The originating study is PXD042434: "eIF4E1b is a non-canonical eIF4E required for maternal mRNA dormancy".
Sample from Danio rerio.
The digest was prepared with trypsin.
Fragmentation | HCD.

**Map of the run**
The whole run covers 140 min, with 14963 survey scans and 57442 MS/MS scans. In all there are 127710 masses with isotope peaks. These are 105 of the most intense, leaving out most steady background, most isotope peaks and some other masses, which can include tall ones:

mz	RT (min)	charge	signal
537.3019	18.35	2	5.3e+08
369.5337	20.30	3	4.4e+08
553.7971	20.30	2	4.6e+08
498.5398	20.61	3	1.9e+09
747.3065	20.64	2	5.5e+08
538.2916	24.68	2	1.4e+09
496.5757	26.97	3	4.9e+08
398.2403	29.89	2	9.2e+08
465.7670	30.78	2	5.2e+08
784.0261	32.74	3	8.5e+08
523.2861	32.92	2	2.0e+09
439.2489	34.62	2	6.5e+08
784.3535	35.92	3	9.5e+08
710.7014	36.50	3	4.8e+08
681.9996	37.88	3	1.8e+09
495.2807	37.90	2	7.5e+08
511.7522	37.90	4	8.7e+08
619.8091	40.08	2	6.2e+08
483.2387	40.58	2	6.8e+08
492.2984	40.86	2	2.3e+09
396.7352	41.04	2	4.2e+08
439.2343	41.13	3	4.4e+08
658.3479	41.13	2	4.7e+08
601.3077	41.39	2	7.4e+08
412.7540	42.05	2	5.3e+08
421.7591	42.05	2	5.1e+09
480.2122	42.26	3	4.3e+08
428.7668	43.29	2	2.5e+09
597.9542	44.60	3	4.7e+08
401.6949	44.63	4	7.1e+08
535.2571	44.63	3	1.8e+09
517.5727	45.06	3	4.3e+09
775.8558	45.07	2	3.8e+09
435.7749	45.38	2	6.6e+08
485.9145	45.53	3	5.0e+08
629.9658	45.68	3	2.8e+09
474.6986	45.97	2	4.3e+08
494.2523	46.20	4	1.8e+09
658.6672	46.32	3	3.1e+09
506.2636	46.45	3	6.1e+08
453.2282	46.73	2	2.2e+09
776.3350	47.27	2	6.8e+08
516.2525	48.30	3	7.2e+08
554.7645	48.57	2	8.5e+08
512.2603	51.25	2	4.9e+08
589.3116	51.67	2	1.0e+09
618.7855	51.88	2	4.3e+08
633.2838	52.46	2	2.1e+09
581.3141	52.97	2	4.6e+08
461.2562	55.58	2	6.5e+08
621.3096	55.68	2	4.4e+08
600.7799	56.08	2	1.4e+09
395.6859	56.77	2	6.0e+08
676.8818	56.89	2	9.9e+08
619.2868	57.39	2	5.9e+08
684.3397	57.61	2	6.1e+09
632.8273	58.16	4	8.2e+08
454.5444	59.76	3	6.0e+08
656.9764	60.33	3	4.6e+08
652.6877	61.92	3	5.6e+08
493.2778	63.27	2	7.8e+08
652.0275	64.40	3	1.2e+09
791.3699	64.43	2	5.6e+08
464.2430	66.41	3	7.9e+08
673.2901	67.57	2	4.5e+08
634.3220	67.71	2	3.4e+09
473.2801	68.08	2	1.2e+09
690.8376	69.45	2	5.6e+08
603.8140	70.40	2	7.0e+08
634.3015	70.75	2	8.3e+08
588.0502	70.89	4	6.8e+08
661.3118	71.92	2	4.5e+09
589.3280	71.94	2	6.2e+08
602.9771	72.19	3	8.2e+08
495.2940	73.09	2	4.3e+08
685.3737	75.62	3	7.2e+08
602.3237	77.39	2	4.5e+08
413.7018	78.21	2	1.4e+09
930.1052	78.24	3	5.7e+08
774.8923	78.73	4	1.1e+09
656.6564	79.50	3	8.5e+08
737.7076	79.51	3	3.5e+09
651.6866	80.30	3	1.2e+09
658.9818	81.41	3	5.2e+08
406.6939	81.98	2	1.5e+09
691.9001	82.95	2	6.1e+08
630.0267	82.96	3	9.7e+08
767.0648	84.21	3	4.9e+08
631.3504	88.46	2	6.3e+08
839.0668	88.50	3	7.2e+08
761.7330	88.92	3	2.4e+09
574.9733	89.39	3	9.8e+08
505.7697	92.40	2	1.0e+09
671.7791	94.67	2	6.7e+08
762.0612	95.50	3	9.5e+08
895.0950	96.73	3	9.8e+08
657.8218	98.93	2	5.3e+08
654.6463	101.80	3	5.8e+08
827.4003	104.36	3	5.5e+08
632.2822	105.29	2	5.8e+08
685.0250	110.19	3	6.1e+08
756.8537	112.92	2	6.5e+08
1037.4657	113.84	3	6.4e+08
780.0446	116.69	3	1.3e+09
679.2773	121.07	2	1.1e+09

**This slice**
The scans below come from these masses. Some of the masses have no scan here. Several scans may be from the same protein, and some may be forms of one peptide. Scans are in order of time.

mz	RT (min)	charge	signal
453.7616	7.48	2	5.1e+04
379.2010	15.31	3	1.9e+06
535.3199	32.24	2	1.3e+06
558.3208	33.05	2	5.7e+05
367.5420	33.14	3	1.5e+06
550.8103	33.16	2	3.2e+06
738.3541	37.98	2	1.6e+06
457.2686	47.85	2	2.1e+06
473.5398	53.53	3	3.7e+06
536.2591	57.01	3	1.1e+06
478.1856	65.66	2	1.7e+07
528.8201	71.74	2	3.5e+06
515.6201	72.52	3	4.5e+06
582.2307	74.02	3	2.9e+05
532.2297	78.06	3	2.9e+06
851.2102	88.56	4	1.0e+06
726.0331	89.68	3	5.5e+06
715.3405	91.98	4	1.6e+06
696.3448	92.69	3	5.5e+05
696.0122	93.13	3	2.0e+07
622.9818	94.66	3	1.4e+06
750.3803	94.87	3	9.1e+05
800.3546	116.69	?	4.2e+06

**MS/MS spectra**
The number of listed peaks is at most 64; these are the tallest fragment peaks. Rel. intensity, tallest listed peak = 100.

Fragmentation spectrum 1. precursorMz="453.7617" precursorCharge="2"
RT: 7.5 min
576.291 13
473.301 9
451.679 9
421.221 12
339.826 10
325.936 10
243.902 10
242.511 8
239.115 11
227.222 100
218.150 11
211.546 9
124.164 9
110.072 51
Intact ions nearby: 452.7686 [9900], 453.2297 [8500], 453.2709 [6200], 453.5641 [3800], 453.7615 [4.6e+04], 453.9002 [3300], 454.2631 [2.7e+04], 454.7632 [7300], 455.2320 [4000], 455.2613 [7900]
Peptide call: HTVTHIAK
Reliability: likely
Peak annotations:
m/z 110.07: imm H
m/z 218.15: y2
m/z 239.12: b2
m/z 421.22: b4-H2O
m/z 576.29: b5

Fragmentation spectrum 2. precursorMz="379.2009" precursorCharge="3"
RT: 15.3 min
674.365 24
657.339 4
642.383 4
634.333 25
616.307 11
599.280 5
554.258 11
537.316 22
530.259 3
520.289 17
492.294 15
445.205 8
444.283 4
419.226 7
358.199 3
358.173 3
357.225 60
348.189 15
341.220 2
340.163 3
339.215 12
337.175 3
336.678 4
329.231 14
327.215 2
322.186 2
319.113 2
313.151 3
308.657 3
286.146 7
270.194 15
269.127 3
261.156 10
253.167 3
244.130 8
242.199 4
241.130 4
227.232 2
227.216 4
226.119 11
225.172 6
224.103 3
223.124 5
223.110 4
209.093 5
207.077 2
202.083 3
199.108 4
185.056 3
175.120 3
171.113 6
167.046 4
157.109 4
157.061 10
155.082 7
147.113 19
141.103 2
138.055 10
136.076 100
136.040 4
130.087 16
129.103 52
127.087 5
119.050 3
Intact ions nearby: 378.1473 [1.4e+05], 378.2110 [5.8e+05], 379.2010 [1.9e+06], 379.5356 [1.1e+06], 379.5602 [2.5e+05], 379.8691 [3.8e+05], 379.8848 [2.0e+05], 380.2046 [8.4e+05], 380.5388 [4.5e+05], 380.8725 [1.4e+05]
Peptide call: unassigned

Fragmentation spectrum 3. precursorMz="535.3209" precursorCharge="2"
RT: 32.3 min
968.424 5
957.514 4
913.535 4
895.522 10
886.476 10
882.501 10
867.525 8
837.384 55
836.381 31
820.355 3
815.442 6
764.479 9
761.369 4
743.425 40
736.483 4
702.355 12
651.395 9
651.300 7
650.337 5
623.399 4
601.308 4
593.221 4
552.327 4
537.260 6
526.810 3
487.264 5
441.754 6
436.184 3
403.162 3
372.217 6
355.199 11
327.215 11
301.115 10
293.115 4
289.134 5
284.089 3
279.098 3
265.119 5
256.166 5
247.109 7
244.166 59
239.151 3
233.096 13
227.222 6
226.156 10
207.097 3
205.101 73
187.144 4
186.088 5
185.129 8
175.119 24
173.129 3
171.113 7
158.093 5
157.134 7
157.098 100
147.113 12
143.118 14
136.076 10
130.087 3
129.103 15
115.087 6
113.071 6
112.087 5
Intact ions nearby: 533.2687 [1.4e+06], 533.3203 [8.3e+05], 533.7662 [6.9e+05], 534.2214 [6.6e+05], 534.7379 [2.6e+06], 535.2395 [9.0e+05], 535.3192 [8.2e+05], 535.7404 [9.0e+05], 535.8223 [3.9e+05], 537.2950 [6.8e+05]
Peptide call: AVRPQVLMR
Reliability: near certain
Peak annotations:
m/z 112.09: imm R-NH3
m/z 143.12: a2
m/z 158.09: y1-NH3
m/z 171.11: b2
m/z 175.12: y1
m/z 289.13: y2-NH3
m/z 327.22: b3
m/z 372.22: y6(2+)
m/z 441.75: y7-NH3(2+)
m/z 526.81: p-NH3(2+)
m/z 552.33: b5
m/z 623.40: a6
m/z 651.40: b6
m/z 736.48: a7
m/z 743.43: y6
m/z 764.48: b7
m/z 867.53: a8
m/z 882.50: y7-NH3
m/z 895.52: b8

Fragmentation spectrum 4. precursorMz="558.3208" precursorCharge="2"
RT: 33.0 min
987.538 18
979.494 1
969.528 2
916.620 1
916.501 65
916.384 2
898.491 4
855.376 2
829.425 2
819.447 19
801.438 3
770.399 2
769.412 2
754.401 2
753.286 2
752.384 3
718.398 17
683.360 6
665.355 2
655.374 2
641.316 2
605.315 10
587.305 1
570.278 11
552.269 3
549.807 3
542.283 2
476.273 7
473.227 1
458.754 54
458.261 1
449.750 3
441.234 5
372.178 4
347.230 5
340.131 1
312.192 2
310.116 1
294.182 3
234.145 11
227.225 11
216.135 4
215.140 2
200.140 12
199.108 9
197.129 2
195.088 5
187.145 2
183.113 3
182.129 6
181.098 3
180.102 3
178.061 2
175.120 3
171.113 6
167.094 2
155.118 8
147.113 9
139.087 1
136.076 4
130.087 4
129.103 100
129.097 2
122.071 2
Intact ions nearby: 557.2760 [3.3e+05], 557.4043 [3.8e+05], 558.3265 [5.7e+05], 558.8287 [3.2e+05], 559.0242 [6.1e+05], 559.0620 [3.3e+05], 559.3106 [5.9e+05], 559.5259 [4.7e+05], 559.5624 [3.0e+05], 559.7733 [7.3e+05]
Peptide call: KAPTIEELSK
Reliability: near certain
Peak annotations:
m/z 129.10: y1-H2O
m/z 130.09: y1-NH3
m/z 147.11: y1
m/z 171.11: PT-CO internal
m/z 181.10: PT-H2O internal
m/z 182.13: b2-H2O
m/z 183.11: b2-NH3
m/z 187.15: TI-CO internal
m/z 197.13: TI-H2O internal
m/z 199.11: PT internal
m/z 200.14: b2
m/z 215.14: TI internal
m/z 216.14: y2-H2O
m/z 234.15: y2
m/z 294.18: PTI-H2O internal
m/z 312.19: PTI internal
m/z 347.23: y3
m/z 372.18: IEE internal
m/z 441.23: PTIE internal
m/z 449.75: y8-H2O(2+)
m/z 458.26: y4-H2O
m/z 458.75: y8(2+)
m/z 473.23: TIEE internal
m/z 476.27: y4
m/z 549.81: p-NH3(2+)
m/z 570.28: PTIEE internal
m/z 587.31: y5-H2O
m/z 605.32: y5
m/z 683.36: PTIEEL internal
m/z 718.40: y6
m/z 752.38: b7-NH3
m/z 769.41: b7
m/z 801.44: y7-H2O
m/z 819.45: y7
m/z 898.49: y8-H2O
m/z 916.50: y8
m/z 969.53: b9
m/z 987.54: y9

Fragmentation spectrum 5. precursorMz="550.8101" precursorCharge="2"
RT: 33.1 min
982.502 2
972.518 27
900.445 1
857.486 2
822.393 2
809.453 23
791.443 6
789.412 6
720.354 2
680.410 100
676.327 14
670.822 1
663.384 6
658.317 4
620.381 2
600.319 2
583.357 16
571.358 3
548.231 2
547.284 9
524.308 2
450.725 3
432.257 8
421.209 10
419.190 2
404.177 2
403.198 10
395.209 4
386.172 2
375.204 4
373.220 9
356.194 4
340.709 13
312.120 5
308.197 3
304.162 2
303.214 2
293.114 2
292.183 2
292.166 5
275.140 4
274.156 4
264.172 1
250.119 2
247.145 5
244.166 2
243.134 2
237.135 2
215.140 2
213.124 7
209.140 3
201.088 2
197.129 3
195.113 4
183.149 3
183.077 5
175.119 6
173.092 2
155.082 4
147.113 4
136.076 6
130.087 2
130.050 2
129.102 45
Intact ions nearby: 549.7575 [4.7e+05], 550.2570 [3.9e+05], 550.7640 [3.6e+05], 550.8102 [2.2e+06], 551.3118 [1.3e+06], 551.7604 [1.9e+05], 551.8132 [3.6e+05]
Peptide call: KYEPPIPTR
Reliability: near certain
Peak annotations:
m/z 136.08: imm Y
m/z 175.12: y1
m/z 195.11: PP internal
m/z 264.17: a2
m/z 274.16: b2-H2O
m/z 275.14: b2-NH3
m/z 292.17: b2
m/z 292.18: y5(2+)
m/z 293.11: YE internal
m/z 308.20: PPI internal
m/z 340.71: y6(2+)
m/z 356.19: y3-NH3
m/z 373.22: y3
m/z 403.20: b3-H2O
m/z 421.21: b3
m/z 583.36: y5
m/z 663.38: y6-NH3
m/z 680.41: y6
m/z 791.44: y7-H2O
m/z 809.45: y7
m/z 972.52: y8

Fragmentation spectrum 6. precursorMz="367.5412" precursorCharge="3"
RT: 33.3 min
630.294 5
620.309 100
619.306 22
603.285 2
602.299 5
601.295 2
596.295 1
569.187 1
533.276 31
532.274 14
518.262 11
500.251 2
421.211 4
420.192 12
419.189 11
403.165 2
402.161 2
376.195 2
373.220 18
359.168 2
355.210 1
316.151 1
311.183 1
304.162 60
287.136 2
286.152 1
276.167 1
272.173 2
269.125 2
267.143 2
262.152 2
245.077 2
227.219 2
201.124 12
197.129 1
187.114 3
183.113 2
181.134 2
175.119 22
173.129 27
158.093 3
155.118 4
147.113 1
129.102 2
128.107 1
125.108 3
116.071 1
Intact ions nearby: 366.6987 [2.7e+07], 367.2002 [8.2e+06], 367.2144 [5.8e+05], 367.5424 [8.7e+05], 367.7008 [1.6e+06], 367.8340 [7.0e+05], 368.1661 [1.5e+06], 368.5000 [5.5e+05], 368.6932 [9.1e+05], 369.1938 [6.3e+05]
The same neutral mass as scan 5, in a different charge state and at about the same time. The peaks in common include that scan's b3, y1 and y3.
Peptide call: KYEPPIPTR
Reliability: near certain
Peak annotations:
m/z 158.09: y1-NH3
m/z 175.12: y1
m/z 187.11: y3(2+)
m/z 276.17: y2
m/z 355.21: y3-H2O
m/z 373.22: y3
m/z 421.21: b3
m/z 500.25: b4-H2O
m/z 518.26: b4

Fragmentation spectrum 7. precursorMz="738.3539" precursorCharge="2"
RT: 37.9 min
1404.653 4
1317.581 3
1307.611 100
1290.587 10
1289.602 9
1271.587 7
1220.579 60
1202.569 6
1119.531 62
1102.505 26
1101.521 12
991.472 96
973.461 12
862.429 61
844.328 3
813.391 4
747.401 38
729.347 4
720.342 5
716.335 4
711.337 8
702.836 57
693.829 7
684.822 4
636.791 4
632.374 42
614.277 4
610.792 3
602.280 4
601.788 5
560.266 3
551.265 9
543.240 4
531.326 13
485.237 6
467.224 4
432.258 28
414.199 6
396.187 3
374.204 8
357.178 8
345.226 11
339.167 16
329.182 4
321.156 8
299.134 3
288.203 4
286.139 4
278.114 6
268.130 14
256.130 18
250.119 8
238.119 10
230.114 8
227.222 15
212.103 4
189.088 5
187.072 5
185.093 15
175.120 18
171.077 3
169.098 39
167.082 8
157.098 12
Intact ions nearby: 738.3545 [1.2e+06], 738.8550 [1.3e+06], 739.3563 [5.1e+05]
Peptide call: APSTQEDDTVSGIR
Reliability: near certain
Peak annotations:
m/z 157.10: PS-CO internal
m/z 167.08: PS-H2O internal
m/z 169.10: b2
m/z 171.08: ST-H2O internal
m/z 175.12: y1
m/z 185.09: PS internal
m/z 189.09: ST internal
m/z 212.10: TQ-H2O internal
m/z 230.11: TQ internal
m/z 238.12: b3-H2O
m/z 256.13: b3
m/z 268.13: PST-H2O internal
m/z 286.14: PST internal
m/z 288.20: y2
m/z 329.18: a4
m/z 339.17: b4-H2O
m/z 345.23: y3
m/z 357.18: b4
m/z 374.20: y7(2+)
m/z 414.20: PSTQ internal
m/z 432.26: y4
m/z 467.22: b5-H2O
m/z 485.24: b5
m/z 531.33: y5
m/z 543.24: PSTQE internal
m/z 551.27: y10-H2O(2+)
m/z 560.27: y10(2+)
m/z 601.79: y11-H2O(2+)
m/z 602.28: y11-NH3(2+)
m/z 610.79: y11(2+)
m/z 614.28: b6
m/z 632.37: y6
m/z 693.83: y13-H2O(2+)
m/z 702.84: y13(2+)
m/z 729.35: p-H2O(2+)
m/z 747.40: y7
m/z 844.33: b8
m/z 862.43: y8
m/z 973.46: y9-H2O
m/z 991.47: y9
m/z 1101.52: y10-H2O
m/z 1102.51: y10-NH3
m/z 1119.53: y10
m/z 1202.57: y11-H2O
m/z 1220.58: y11
m/z 1289.60: y12-H2O
m/z 1290.59: y12-NH3
m/z 1307.61: y12
m/z 1404.65: y13

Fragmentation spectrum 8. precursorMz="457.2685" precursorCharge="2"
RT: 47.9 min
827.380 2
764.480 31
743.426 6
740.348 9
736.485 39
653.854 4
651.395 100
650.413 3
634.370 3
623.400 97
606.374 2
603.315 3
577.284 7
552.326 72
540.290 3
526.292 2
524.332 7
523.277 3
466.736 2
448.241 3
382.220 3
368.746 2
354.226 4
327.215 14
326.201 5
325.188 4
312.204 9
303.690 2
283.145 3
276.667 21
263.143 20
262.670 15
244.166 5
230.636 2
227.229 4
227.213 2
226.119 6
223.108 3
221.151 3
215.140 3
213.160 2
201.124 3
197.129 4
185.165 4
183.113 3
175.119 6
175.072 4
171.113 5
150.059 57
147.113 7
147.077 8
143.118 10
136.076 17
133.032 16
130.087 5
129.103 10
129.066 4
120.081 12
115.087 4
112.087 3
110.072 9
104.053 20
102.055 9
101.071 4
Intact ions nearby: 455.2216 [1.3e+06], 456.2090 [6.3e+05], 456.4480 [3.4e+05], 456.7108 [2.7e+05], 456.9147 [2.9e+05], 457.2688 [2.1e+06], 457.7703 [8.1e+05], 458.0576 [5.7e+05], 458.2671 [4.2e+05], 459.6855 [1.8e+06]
Compared with scan 3, the neutral mass is about 156.10 Da lighter. The peaks in common include scan 3's b2, b3, b5, b6 and b7.
Peptide call: AVRPQVLM
Reliability: very likely
Peak annotations:
m/z 101.07: imm Q
m/z 104.05: imm M
m/z 112.09: imm R-NH3
m/z 143.12: a2
m/z 150.06: y1
m/z 171.11: b2
m/z 185.17: VL-CO internal
m/z 213.16: VL internal
m/z 226.12: PQ internal
m/z 263.14: y2
m/z 276.67: b5(2+)
m/z 325.19: PQV internal
m/z 326.20: b6(2+)
m/z 327.22: b3
m/z 382.22: RPQ internal
m/z 524.33: a5
m/z 552.33: b5
m/z 623.40: a6
m/z 634.37: b6-NH3
m/z 651.40: b6
m/z 736.49: a7
m/z 743.43: y6
m/z 764.48: b7

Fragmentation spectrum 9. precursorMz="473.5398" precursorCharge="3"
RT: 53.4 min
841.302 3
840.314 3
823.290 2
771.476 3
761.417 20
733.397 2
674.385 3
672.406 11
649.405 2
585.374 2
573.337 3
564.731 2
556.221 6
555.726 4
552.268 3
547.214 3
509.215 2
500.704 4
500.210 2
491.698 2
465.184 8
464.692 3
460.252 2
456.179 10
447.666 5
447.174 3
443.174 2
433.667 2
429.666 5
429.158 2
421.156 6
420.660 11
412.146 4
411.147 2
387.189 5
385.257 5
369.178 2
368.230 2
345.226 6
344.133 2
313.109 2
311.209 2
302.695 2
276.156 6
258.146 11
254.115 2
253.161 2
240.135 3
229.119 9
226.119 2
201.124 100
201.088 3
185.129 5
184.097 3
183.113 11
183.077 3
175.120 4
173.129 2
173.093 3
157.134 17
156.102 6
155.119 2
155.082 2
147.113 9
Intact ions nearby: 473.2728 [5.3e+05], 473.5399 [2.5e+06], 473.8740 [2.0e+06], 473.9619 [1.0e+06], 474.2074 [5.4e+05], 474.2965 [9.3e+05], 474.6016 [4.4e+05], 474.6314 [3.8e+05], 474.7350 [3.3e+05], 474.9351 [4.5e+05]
Peptide call: unknown

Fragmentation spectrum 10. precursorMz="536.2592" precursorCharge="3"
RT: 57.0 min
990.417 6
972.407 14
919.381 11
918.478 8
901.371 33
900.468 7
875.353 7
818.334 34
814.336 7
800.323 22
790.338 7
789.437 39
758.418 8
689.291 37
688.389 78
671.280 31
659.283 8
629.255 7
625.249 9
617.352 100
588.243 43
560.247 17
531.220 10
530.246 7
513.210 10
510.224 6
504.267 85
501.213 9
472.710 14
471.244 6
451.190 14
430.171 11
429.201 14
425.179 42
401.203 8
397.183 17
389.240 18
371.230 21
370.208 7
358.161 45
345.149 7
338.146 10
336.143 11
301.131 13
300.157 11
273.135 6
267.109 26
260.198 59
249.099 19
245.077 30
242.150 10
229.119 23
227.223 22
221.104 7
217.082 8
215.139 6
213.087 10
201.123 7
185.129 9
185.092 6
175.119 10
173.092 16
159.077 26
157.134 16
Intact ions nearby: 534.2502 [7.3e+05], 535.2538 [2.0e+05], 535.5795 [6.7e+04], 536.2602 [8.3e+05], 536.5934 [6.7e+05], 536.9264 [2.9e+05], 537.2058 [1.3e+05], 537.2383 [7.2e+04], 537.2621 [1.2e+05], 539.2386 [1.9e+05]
Peptide call: SAEHYTETALDEIK
Reliability: near certain
Peak annotations:
m/z 157.13: AL-CO internal
m/z 159.08: b2
m/z 173.09: TA internal
m/z 185.13: AL internal
m/z 201.12: LD-CO internal
m/z 217.08: DE-CO internal
m/z 229.12: LD internal
m/z 245.08: DE internal
m/z 249.10: EH-H2O internal
m/z 260.20: y2
m/z 267.11: EH internal
m/z 273.14: HY-CO internal
m/z 300.16: ALD internal
m/z 301.13: HY internal
m/z 336.14: b6-H2O(2+)
m/z 338.15: AEH internal
m/z 345.15: b6(2+)
m/z 358.16: LDE internal
m/z 371.23: y3-H2O
m/z 389.24: y3
m/z 397.18: a4
m/z 401.20: TALD internal
m/z 425.18: b4
m/z 429.20: ALDE internal
m/z 430.17: EHY internal
m/z 451.19: b8-H2O(2+)
m/z 471.24: LDEI internal
m/z 501.21: AEHY internal
m/z 504.27: y4
m/z 531.22: EHYT internal
m/z 560.25: a5
m/z 588.24: b5
m/z 617.35: y5
m/z 671.28: b6-H2O
m/z 688.39: y6
m/z 689.29: b6
m/z 789.44: y7
m/z 790.34: a7
m/z 800.32: b7-H2O
m/z 818.33: b7
m/z 900.47: y8-H2O
m/z 901.37: b8-H2O
m/z 918.48: y8
m/z 919.38: b8
m/z 972.41: b9-H2O
m/z 990.42: b9

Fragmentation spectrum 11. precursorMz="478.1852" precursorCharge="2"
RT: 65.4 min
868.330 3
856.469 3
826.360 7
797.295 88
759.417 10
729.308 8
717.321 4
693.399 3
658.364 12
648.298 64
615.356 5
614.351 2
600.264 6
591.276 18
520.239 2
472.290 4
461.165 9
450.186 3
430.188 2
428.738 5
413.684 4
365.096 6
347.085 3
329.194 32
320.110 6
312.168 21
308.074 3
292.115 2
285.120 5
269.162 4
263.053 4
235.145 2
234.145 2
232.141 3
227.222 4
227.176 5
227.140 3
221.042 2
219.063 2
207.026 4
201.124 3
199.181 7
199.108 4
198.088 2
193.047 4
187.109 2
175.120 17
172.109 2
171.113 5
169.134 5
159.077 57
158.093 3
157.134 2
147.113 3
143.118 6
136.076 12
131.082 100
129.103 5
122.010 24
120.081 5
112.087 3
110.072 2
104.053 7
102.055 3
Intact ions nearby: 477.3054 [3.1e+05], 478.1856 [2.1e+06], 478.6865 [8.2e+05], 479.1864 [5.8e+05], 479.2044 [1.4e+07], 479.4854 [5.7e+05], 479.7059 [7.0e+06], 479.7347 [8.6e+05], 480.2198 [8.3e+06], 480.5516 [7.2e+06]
Peptide call: SAC[+45.9877]GIC[+45.9877]PGR
Reliability: very likely
Peak annotations:
m/z 112.09: imm R-NH3
m/z 131.08: a2
m/z 143.12: GI-CO internal
m/z 158.09: y1-NH3
m/z 159.08: b2
m/z 171.11: GI internal
m/z 175.12: y1
m/z 193.05: AC[+45.9877]-CO internal
m/z 207.03: C[+45.9877]G internal
m/z 221.04: AC[+45.9877] internal
m/z 232.14: y2
m/z 308.07: b3
m/z 312.17: y3-NH3
m/z 320.11: C[+45.9877]GI internal
m/z 329.19: y3
m/z 347.09: b4-H2O
m/z 365.10: b4
m/z 461.17: y4-NH3
m/z 591.28: y5
m/z 648.30: y6
m/z 797.30: y7
m/z 868.33: y8

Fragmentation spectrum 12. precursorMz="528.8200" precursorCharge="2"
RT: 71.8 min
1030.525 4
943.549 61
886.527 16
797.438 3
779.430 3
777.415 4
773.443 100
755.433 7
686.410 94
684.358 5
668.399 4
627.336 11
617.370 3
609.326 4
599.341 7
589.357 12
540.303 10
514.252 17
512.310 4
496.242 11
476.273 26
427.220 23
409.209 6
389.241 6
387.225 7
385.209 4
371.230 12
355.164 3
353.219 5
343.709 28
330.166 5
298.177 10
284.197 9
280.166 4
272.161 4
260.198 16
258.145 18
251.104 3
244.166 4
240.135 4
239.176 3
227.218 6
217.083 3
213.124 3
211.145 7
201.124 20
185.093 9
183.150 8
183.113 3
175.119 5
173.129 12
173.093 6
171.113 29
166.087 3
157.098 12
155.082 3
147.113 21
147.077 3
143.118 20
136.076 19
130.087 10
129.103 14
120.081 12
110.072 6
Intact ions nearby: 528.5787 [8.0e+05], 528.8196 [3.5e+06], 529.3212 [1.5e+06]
Peptide call: LGISPLSEIK
Reliability: near certain
Peak annotations:
m/z 129.10: y1-H2O
m/z 130.09: y1-NH3
m/z 143.12: a2
m/z 147.11: y1
m/z 157.10: SP-CO internal
m/z 171.11: b2
m/z 173.13: IS-CO internal
m/z 183.11: IS-H2O internal
m/z 183.15: PL-CO internal
m/z 185.09: SP internal
m/z 201.12: IS internal
m/z 211.15: PL internal
m/z 217.08: SE internal
m/z 240.14: GIS-H2O internal
m/z 258.15: GIS internal
m/z 260.20: y2
m/z 280.17: ISP-H2O internal
m/z 284.20: b3
m/z 298.18: ISP internal
m/z 330.17: LSE internal
m/z 343.71: y6(2+)
m/z 353.22: b4-H2O
m/z 371.23: b4
m/z 385.21: SPLS internal
m/z 387.23: y7(2+)
m/z 389.24: y3
m/z 427.22: PLSE internal
m/z 476.27: y4
m/z 540.30: PLSEI internal
m/z 589.36: y5
m/z 668.40: b7
m/z 686.41: y6
m/z 755.43: y7-H2O
m/z 773.44: y7
m/z 779.43: b8-H2O
m/z 797.44: b8
m/z 886.53: y8
m/z 943.55: y9

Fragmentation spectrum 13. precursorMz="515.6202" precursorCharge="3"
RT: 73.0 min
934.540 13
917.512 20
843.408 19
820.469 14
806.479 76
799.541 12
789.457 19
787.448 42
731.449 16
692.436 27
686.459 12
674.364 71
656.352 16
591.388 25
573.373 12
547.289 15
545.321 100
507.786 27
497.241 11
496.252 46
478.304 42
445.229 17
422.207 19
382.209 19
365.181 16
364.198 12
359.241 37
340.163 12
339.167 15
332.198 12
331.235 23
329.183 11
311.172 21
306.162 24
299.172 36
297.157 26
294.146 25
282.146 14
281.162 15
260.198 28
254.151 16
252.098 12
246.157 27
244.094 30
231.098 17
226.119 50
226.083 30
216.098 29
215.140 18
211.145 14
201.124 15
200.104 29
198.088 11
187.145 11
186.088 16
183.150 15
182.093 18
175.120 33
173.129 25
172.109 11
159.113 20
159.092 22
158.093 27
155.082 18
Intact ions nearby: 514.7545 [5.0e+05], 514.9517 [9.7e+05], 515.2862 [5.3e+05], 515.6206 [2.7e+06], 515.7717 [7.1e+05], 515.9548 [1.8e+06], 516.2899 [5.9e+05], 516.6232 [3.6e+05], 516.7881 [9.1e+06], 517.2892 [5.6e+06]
Peptide call: none found

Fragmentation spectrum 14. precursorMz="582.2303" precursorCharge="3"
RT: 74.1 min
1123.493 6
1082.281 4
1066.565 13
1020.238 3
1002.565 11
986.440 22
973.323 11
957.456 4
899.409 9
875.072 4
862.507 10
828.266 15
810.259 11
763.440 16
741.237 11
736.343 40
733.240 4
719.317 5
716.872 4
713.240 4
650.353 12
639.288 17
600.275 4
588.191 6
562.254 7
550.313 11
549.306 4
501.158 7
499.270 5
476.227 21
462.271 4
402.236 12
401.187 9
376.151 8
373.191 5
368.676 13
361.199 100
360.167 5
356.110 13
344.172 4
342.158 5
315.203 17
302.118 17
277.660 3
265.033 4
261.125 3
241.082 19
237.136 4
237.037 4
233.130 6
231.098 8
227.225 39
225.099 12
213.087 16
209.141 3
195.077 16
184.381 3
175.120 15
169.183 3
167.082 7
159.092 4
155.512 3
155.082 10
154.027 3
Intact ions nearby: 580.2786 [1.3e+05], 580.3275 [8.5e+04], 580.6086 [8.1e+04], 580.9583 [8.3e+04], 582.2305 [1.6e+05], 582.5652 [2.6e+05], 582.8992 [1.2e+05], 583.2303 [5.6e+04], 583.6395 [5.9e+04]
Peptide call: EEDC[+45.9877]VHSYPYDWR
Reliability: very likely
Peak annotations:
m/z 159.09: imm W
m/z 175.12: y1
m/z 209.14: VH-CO internal
m/z 225.10: HS internal
m/z 231.10: a2
m/z 233.13: YP-CO internal
m/z 237.04: DC[+45.9877]-CO internal
m/z 237.14: VH internal
m/z 241.08: b2-H2O
m/z 261.13: YP internal
m/z 265.03: DC[+45.9877] internal
m/z 344.17: y2-NH3
m/z 356.11: b3-H2O
m/z 361.20: y2
m/z 368.68: y5(2+)
m/z 376.15: PYD internal
m/z 476.23: y3
m/z 501.16: DC[+45.9877]VH internal
m/z 562.25: y8(2+)
m/z 639.29: y4
m/z 719.32: y5-NH3
m/z 736.34: y5
m/z 741.24: b6-H2O
m/z 828.27: b7-H2O
m/z 899.41: y6
m/z 986.44: y7
m/z 1123.49: y8

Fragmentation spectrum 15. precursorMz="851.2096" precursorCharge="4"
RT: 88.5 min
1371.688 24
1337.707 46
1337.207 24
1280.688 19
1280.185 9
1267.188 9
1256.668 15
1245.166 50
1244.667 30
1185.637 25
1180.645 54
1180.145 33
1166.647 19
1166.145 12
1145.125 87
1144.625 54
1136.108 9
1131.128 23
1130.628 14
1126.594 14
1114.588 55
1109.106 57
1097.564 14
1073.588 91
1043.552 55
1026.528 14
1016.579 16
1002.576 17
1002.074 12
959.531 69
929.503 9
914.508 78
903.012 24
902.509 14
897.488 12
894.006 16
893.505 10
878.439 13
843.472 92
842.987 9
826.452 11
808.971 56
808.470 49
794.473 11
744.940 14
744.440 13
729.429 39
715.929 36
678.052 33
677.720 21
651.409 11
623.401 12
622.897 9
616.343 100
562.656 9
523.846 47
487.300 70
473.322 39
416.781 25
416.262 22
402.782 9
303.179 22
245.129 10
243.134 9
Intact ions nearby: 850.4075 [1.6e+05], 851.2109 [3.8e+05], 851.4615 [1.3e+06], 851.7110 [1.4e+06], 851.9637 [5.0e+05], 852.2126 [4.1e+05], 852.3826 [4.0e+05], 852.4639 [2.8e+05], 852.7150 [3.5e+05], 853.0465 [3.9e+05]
Peptide call: RRPVPLIITPTGEGQSTNIDAAAEANLEALQR
Reliability: near certain
Peak annotations:
m/z 243.13: LE internal
m/z 303.18: y2
m/z 416.26: y3
m/z 416.78: b7(2+)
m/z 473.32: b8(2+)
m/z 487.30: y4
m/z 523.85: b9(2+)
m/z 616.34: y5
m/z 622.90: b11(2+)
m/z 623.40: b11(2+) iso1
m/z 651.41: b12(2+)
m/z 677.72: b19(3+)
m/z 678.05: b19(3+) iso1
m/z 715.93: b13(2+)
m/z 729.43: y6
m/z 744.44: b14(2+)
m/z 744.94: b14(2+) iso1
m/z 808.47: b15(2+)
m/z 808.97: b15(2+) iso1
m/z 842.99: b16-H2O(2+)
m/z 843.47: y7
m/z 893.51: b17-H2O(2+)
m/z 894.01: b17-H2O(2+) iso1
m/z 897.49: y8-NH3
m/z 902.51: b17(2+)
m/z 903.01: b17(2+) iso1
m/z 914.51: y8
m/z 929.50: b27(3+)
m/z 959.53: b18(2+)
m/z 1026.53: y9-NH3
m/z 1043.55: y9
m/z 1073.59: b20(2+)
m/z 1097.56: y10-NH3
m/z 1109.11: b21(2+)
m/z 1114.59: y10
m/z 1136.11: b22-NH3(2+)
m/z 1144.63: b22(2+)
m/z 1145.13: b22(2+) iso1
m/z 1180.15: b23(2+)
m/z 1180.65: b23(2+) iso1
m/z 1244.67: b24(2+)
m/z 1245.17: b24(2+) iso1
m/z 1256.67: y12
m/z 1280.19: b25(2+)
m/z 1280.69: b25(2+) iso1
m/z 1337.21: b26(2+)
m/z 1337.71: b26(2+) iso1
m/z 1371.69: y13

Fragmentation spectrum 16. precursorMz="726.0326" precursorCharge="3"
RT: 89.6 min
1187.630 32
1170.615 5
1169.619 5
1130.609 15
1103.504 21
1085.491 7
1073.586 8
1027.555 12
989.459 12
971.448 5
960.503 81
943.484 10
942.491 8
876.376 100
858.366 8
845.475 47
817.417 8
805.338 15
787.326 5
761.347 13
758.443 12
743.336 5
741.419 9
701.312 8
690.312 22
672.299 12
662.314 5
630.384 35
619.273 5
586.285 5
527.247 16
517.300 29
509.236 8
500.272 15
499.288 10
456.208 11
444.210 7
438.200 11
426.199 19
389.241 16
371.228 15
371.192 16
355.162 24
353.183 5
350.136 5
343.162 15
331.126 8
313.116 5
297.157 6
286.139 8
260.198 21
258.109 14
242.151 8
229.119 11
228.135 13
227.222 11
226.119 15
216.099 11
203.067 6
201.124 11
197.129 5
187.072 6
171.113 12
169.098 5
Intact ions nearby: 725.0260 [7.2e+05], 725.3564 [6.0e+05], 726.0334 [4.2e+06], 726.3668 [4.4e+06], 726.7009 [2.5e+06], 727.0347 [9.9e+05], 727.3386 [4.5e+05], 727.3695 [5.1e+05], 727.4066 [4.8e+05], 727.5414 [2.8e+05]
Peptide call: APQETYADIGGLDSQIQEIK
Reliability: near certain
Peak annotations:
m/z 169.10: b2
m/z 171.11: IG internal
m/z 187.07: AD internal
m/z 201.12: DI-CO internal
m/z 203.07: DS internal
m/z 216.10: SQ internal
m/z 226.12: PQ internal
m/z 228.14: IGG internal
m/z 229.12: DI internal
m/z 242.15: QI internal
m/z 258.11: QE internal
m/z 260.20: y2
m/z 286.14: DIG internal
m/z 297.16: b3
m/z 313.12: DSQ-H2O internal
m/z 331.13: DSQ internal
m/z 343.16: DIGG internal
m/z 350.14: YAD internal
m/z 353.18: IQE-H2O internal
m/z 355.16: PQE internal
m/z 371.19: IQE internal
m/z 371.23: y3-H2O
m/z 389.24: y3
m/z 426.20: b4
m/z 444.21: LDSQ internal
m/z 456.21: PQET internal
m/z 499.29: y4-H2O
m/z 500.27: y4-NH3
m/z 509.24: b5-H2O
m/z 517.30: y4
m/z 527.25: b5
m/z 619.27: PQETY internal
m/z 630.38: y5
m/z 662.31: a6
m/z 672.30: b6-H2O
m/z 690.31: b6
m/z 741.42: y6-NH3
m/z 743.34: b7-H2O
m/z 758.44: y6
m/z 761.35: b7
m/z 845.48: y7
m/z 858.37: b8-H2O
m/z 876.38: b8
m/z 942.49: y8-H2O
m/z 943.48: y8-NH3
m/z 960.50: y8
m/z 971.45: b9-H2O
m/z 989.46: b9
m/z 1073.59: y9
m/z 1085.49: b11-H2O
m/z 1103.50: b11
m/z 1130.61: y10
m/z 1169.62: y11-H2O
m/z 1170.62: y11-H2O iso1
m/z 1187.63: y11

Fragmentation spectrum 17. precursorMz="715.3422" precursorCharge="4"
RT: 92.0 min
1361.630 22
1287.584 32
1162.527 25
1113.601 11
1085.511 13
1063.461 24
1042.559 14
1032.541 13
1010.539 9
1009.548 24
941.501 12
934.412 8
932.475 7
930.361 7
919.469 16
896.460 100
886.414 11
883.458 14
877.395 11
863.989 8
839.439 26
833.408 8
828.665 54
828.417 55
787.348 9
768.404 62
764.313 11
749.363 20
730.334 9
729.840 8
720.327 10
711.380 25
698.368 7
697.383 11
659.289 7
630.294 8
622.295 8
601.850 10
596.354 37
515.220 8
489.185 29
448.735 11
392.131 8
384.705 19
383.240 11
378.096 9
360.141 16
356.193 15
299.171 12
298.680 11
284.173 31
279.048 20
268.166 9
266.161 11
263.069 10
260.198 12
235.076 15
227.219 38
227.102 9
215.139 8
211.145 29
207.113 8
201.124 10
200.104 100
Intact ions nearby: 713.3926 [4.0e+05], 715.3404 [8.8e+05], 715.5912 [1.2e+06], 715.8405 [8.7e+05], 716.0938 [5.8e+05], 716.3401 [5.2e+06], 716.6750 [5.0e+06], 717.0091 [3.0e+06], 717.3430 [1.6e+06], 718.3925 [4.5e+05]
Peptide call: AQVGELKDEDFEPIC[+45.9877]ELGAGN[+0.9840]GGVVHK
Reliability: very likely
Peak annotations:
m/z 200.10: b2
m/z 211.15: PI internal
m/z 227.10: EP internal
m/z 266.16: y2-H2O
m/z 279.05: C[+45.9877]E internal
m/z 284.17: y2
m/z 298.68: y6(2+)
m/z 299.17: b3
m/z 356.19: b4
m/z 360.14: PIC[+45.9877] internal
m/z 383.24: y3
m/z 384.71: y8(2+)
m/z 392.13: IC[+45.9877]E internal
m/z 448.74: y10(2+)
m/z 489.19: EPIC[+45.9877] internal
m/z 596.35: y6
m/z 630.29: y18(3+)
m/z 659.29: PIC[+45.9877]ELG internal
m/z 711.38: y7
m/z 729.84: b13(2+)
m/z 749.36: y15(2+)
m/z 768.40: y8
m/z 839.44: y9
m/z 896.46: y10
m/z 1009.55: y11
m/z 1085.51: b10
m/z 1287.58: y13
m/z 1361.63: b12

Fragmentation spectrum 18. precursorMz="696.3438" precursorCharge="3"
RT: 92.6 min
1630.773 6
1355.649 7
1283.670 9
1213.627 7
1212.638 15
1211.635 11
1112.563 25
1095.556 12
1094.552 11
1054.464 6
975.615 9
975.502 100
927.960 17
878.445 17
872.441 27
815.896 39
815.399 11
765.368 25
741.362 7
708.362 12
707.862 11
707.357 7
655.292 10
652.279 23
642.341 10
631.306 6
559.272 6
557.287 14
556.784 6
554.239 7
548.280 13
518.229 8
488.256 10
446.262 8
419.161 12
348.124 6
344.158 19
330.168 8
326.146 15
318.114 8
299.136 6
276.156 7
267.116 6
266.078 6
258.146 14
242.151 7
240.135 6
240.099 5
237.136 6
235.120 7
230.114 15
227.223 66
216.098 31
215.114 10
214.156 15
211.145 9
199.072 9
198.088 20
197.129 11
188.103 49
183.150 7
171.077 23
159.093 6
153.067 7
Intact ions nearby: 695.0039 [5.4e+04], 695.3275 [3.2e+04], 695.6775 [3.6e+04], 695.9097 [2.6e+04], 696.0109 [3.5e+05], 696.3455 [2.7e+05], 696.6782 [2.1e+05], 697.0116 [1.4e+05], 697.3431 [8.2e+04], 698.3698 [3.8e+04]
Peptide call: NTQLTDMAVHPLLGC[+45.9877]GLEK via the M+1 peak
Reliability: very likely
Peak annotations:
m/z 183.15: PL-CO internal
m/z 188.10: a2
m/z 198.09: b2-H2O
m/z 199.07: b2-NH3
m/z 211.15: PL internal
m/z 214.16: QL-CO internal
m/z 216.10: b2
m/z 230.11: TQ internal
m/z 235.12: HP internal
m/z 237.14: VH internal
m/z 242.15: QL internal
m/z 258.15: y2-H2O
m/z 276.16: y2
m/z 318.11: DMA internal
m/z 326.15: b3-H2O
m/z 330.17: LTD internal
m/z 344.16: b3
m/z 348.12: TDM internal
m/z 419.16: TDMA internal
m/z 446.26: y4
m/z 488.26: y9(2+)
m/z 556.78: y10(2+)
m/z 557.29: y10(2+) iso1
m/z 652.28: y6
m/z 707.36: y13(2+)
m/z 707.86: y13(2+) iso1
m/z 708.36: y13(2+) iso2
m/z 765.37: y7
m/z 815.40: y15(2+)
m/z 815.90: y15(2+) iso1
m/z 878.45: y8
m/z 975.50: y9
m/z 1094.55: y10-H2O
m/z 1095.56: y10-H2O iso1
m/z 1112.56: y10
m/z 1211.64: y11
m/z 1212.64: y11 iso1

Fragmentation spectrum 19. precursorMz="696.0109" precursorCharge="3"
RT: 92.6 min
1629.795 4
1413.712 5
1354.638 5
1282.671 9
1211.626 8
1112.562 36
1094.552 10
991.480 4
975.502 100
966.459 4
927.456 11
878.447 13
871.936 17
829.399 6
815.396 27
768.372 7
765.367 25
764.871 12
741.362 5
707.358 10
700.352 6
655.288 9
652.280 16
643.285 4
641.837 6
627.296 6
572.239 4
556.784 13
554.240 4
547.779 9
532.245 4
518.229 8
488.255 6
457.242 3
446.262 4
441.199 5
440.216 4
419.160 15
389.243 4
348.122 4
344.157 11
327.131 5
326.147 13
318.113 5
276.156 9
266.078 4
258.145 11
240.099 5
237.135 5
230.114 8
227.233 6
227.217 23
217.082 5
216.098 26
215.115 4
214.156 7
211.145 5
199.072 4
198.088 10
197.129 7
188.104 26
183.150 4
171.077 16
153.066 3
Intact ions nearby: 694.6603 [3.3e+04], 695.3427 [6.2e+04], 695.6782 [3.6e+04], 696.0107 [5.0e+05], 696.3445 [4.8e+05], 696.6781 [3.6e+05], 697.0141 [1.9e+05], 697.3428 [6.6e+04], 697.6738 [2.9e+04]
Peptide call: NTQLTDMAVHPLLGC[+45.9877]GLEK
Reliability: very likely
Peak annotations:
m/z 183.15: PL-CO internal
m/z 188.10: a2
m/z 198.09: b2-H2O
m/z 199.07: b2-NH3
m/z 211.15: PL internal
m/z 216.10: b2
m/z 217.08: TD internal
m/z 230.11: TQ internal
m/z 237.14: VH internal
m/z 258.15: y2-H2O
m/z 276.16: y2
m/z 318.11: DMA internal
m/z 326.15: b3-H2O
m/z 327.13: b3-NH3
m/z 344.16: b3
m/z 348.12: TDM internal
m/z 389.24: y3
m/z 419.16: TDMA internal
m/z 440.22: b4-NH3
m/z 446.26: y4
m/z 457.24: b4
m/z 488.26: y9(2+)
m/z 547.78: y10-H2O(2+)
m/z 556.78: y10(2+)
m/z 641.84: y12(2+)
m/z 652.28: y6
m/z 707.36: y13(2+)
m/z 764.87: y14(2+)
m/z 765.37: y7
m/z 815.40: y15(2+)
m/z 871.94: y16(2+)
m/z 878.45: y8
m/z 927.46: y17-NH3(2+)
m/z 975.50: y9
m/z 1094.55: y10-H2O
m/z 1112.56: y10
m/z 1211.63: y11
m/z 1282.67: y12
m/z 1413.71: y13
m/z 1629.80: y15

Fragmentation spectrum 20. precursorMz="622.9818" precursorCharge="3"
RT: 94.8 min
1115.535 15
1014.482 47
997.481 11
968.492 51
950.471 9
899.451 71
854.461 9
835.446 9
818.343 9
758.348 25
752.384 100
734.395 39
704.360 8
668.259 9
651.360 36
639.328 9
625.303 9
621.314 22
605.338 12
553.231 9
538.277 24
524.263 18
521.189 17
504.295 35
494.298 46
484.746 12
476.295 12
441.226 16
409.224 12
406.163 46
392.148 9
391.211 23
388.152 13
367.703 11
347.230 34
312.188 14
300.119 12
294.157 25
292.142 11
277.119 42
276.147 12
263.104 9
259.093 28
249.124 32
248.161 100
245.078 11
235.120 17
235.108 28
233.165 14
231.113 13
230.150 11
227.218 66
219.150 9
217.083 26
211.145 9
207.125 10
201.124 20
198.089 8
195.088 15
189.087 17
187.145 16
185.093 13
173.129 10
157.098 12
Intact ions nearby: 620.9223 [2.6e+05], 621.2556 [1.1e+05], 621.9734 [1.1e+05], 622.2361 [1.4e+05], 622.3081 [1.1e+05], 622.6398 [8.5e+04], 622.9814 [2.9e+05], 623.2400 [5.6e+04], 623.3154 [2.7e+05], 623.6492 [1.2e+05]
Peptide call: LPHGVFTTDFEEFVTK
Reliability: near certain
Peak annotations:
m/z 157.10: GV internal
m/z 173.13: VT-CO internal
m/z 189.09: TD-CO internal
m/z 195.09: HG internal
m/z 201.12: VT internal
m/z 207.13: PH-CO internal
m/z 211.15: b2
m/z 217.08: TD internal
m/z 230.15: y2-H2O
m/z 231.11: FT-H2O internal
m/z 235.11: DF-CO internal
m/z 235.12: PH internal
m/z 248.16: y2
m/z 249.12: FT internal
m/z 259.09: EE internal
m/z 263.10: DF internal
m/z 277.12: FE internal
m/z 292.14: PHG internal
m/z 294.16: HGV internal
m/z 347.23: y3
m/z 367.70: b7-H2O(2+)
m/z 388.15: FEE-H2O internal
m/z 391.21: PHGV internal
m/z 392.15: DFE internal
m/z 406.16: FEE internal
m/z 441.23: y7-H2O(2+)
m/z 476.30: a5
m/z 484.75: b9(2+)
m/z 494.30: y4
m/z 504.30: b5
m/z 521.19: DFEE internal
m/z 538.28: PHGVF internal
m/z 553.23: FEEF internal
m/z 605.34: y5-H2O
m/z 639.33: PHGVFT internal
m/z 651.36: b6
m/z 734.40: b7-H2O
m/z 752.38: y6
m/z 835.45: b8-H2O
m/z 899.45: y7
m/z 950.47: b9-H2O
m/z 968.49: b9
m/z 1014.48: y8

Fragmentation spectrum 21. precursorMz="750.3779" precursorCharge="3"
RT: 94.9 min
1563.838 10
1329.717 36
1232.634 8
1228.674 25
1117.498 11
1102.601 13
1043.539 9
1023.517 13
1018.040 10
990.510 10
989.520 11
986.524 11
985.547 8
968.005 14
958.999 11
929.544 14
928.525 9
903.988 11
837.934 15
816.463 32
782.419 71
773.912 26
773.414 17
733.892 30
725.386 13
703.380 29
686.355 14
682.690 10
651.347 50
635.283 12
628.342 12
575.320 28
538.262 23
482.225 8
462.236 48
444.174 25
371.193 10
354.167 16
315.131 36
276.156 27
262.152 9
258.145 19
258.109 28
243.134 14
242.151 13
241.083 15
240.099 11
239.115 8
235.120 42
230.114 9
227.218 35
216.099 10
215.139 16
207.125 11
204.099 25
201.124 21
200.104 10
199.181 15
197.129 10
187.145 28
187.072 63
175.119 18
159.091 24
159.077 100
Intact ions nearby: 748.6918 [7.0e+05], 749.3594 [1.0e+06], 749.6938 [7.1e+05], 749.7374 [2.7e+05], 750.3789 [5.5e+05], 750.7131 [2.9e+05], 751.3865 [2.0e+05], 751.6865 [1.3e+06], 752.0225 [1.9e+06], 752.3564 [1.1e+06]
Peptide call: DAQELEPHTGNQLLQLWEK
Reliability: near certain
Peak annotations:
m/z 159.08: a2
m/z 159.09: imm W
m/z 187.07: b2
m/z 200.10: AQ internal
m/z 207.13: PH-CO internal
m/z 215.14: EL-CO internal
m/z 230.11: QE-CO internal
m/z 235.12: PH internal
m/z 239.12: HT internal
m/z 240.10: QE-H2O internal
m/z 242.15: QL internal
m/z 243.13: EL internal
m/z 258.11: QE internal
m/z 258.15: y2-H2O
m/z 276.16: y2
m/z 315.13: b3
m/z 371.19: QEL internal
m/z 444.17: b4
m/z 462.24: y3
m/z 575.32: y4
m/z 686.36: y5-NH3
m/z 703.38: y5
m/z 725.39: y12-NH3(2+)
m/z 733.89: y12(2+)
m/z 773.41: y13-H2O(2+)
m/z 773.91: y13-NH3(2+)
m/z 782.42: y13(2+)
m/z 816.46: y6
m/z 837.93: y14-H2O(2+)
m/z 929.54: y7
m/z 959.00: y16-H2O(2+)
m/z 968.01: y16(2+)
m/z 1023.52: y17-NH3(2+)
m/z 1228.67: y10
m/z 1329.72: y11
m/z 1563.84: y13

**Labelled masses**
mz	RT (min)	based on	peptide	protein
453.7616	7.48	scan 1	HTVTHIAK (uncertain)	iars2, if the peptide is right
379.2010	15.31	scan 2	unlabelled	-
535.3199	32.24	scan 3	AVRPQVLMR	rpl34
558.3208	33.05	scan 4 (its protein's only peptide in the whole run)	KAPTIEELSK	mrpl42 (rests on one peptide)
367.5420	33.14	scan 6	KYEPPIPTR	psmc1b
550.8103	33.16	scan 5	KYEPPIPTR	psmc1b
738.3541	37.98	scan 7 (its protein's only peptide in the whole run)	APSTQEDDTVSGIR	ak2 (rests on one peptide)
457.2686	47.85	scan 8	AVRPQVLM	rpl34
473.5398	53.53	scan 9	unlabelled	-
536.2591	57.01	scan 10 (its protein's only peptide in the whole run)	SAEHYTETALDEIK	srpk1b (rests on one peptide)
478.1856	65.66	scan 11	SAC[+45.9877]GIC[+45.9877]PGR	rpl34
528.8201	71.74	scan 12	LGISPLSEIK	tpd52l2a
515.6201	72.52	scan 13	unlabelled	-
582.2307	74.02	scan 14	EEDC[+45.9877]VHSYPYDWR	iars2
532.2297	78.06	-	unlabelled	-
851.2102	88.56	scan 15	RRPVPLIITPTGEGQSTNIDAAAEANLEALQR	map2k2a
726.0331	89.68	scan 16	APQETYADIGGLDSQIQEIK	a variant or close relative of psmc1b
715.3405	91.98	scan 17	AQVGELKDEDFEPIC[+45.9877]ELGAGN[+0.9840]GGVVHK	map2k2a
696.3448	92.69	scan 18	NTQLTDMAVHPLLGC[+45.9877]GLEK via the M+1 peak	ddx54
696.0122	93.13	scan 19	NTQLTDMAVHPLLGC[+45.9877]GLEK	ddx54
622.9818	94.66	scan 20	LPHGVFTTDFEEFVTK	map2k2a
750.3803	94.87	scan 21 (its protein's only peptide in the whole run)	DAQELEPHTGNQLLQLWEK	ythdc2 (rests on one peptide)
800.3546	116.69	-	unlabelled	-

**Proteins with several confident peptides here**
- Scans 3, 8 and 11: 3 peptides of Large ribosomal subunit protein eL34 (rpl34, Q7ZWJ7). These scans cover residues 44-52 and 58-66 of its 117 residues.
- Scans 5, 6 and 16: 2 peptides of 26S proteasome regulatory subunit 4 (psmc1b, Q6IQ72) or of its close relatives.
- Scans 15, 17 and 20: 3 peptides of Dual specificity mitogen-activated protein kinase kinase 2 (map2k2a, Q1LY62). These scans cover residues 5-36, 59-85 and 330-345 of its 397 residues.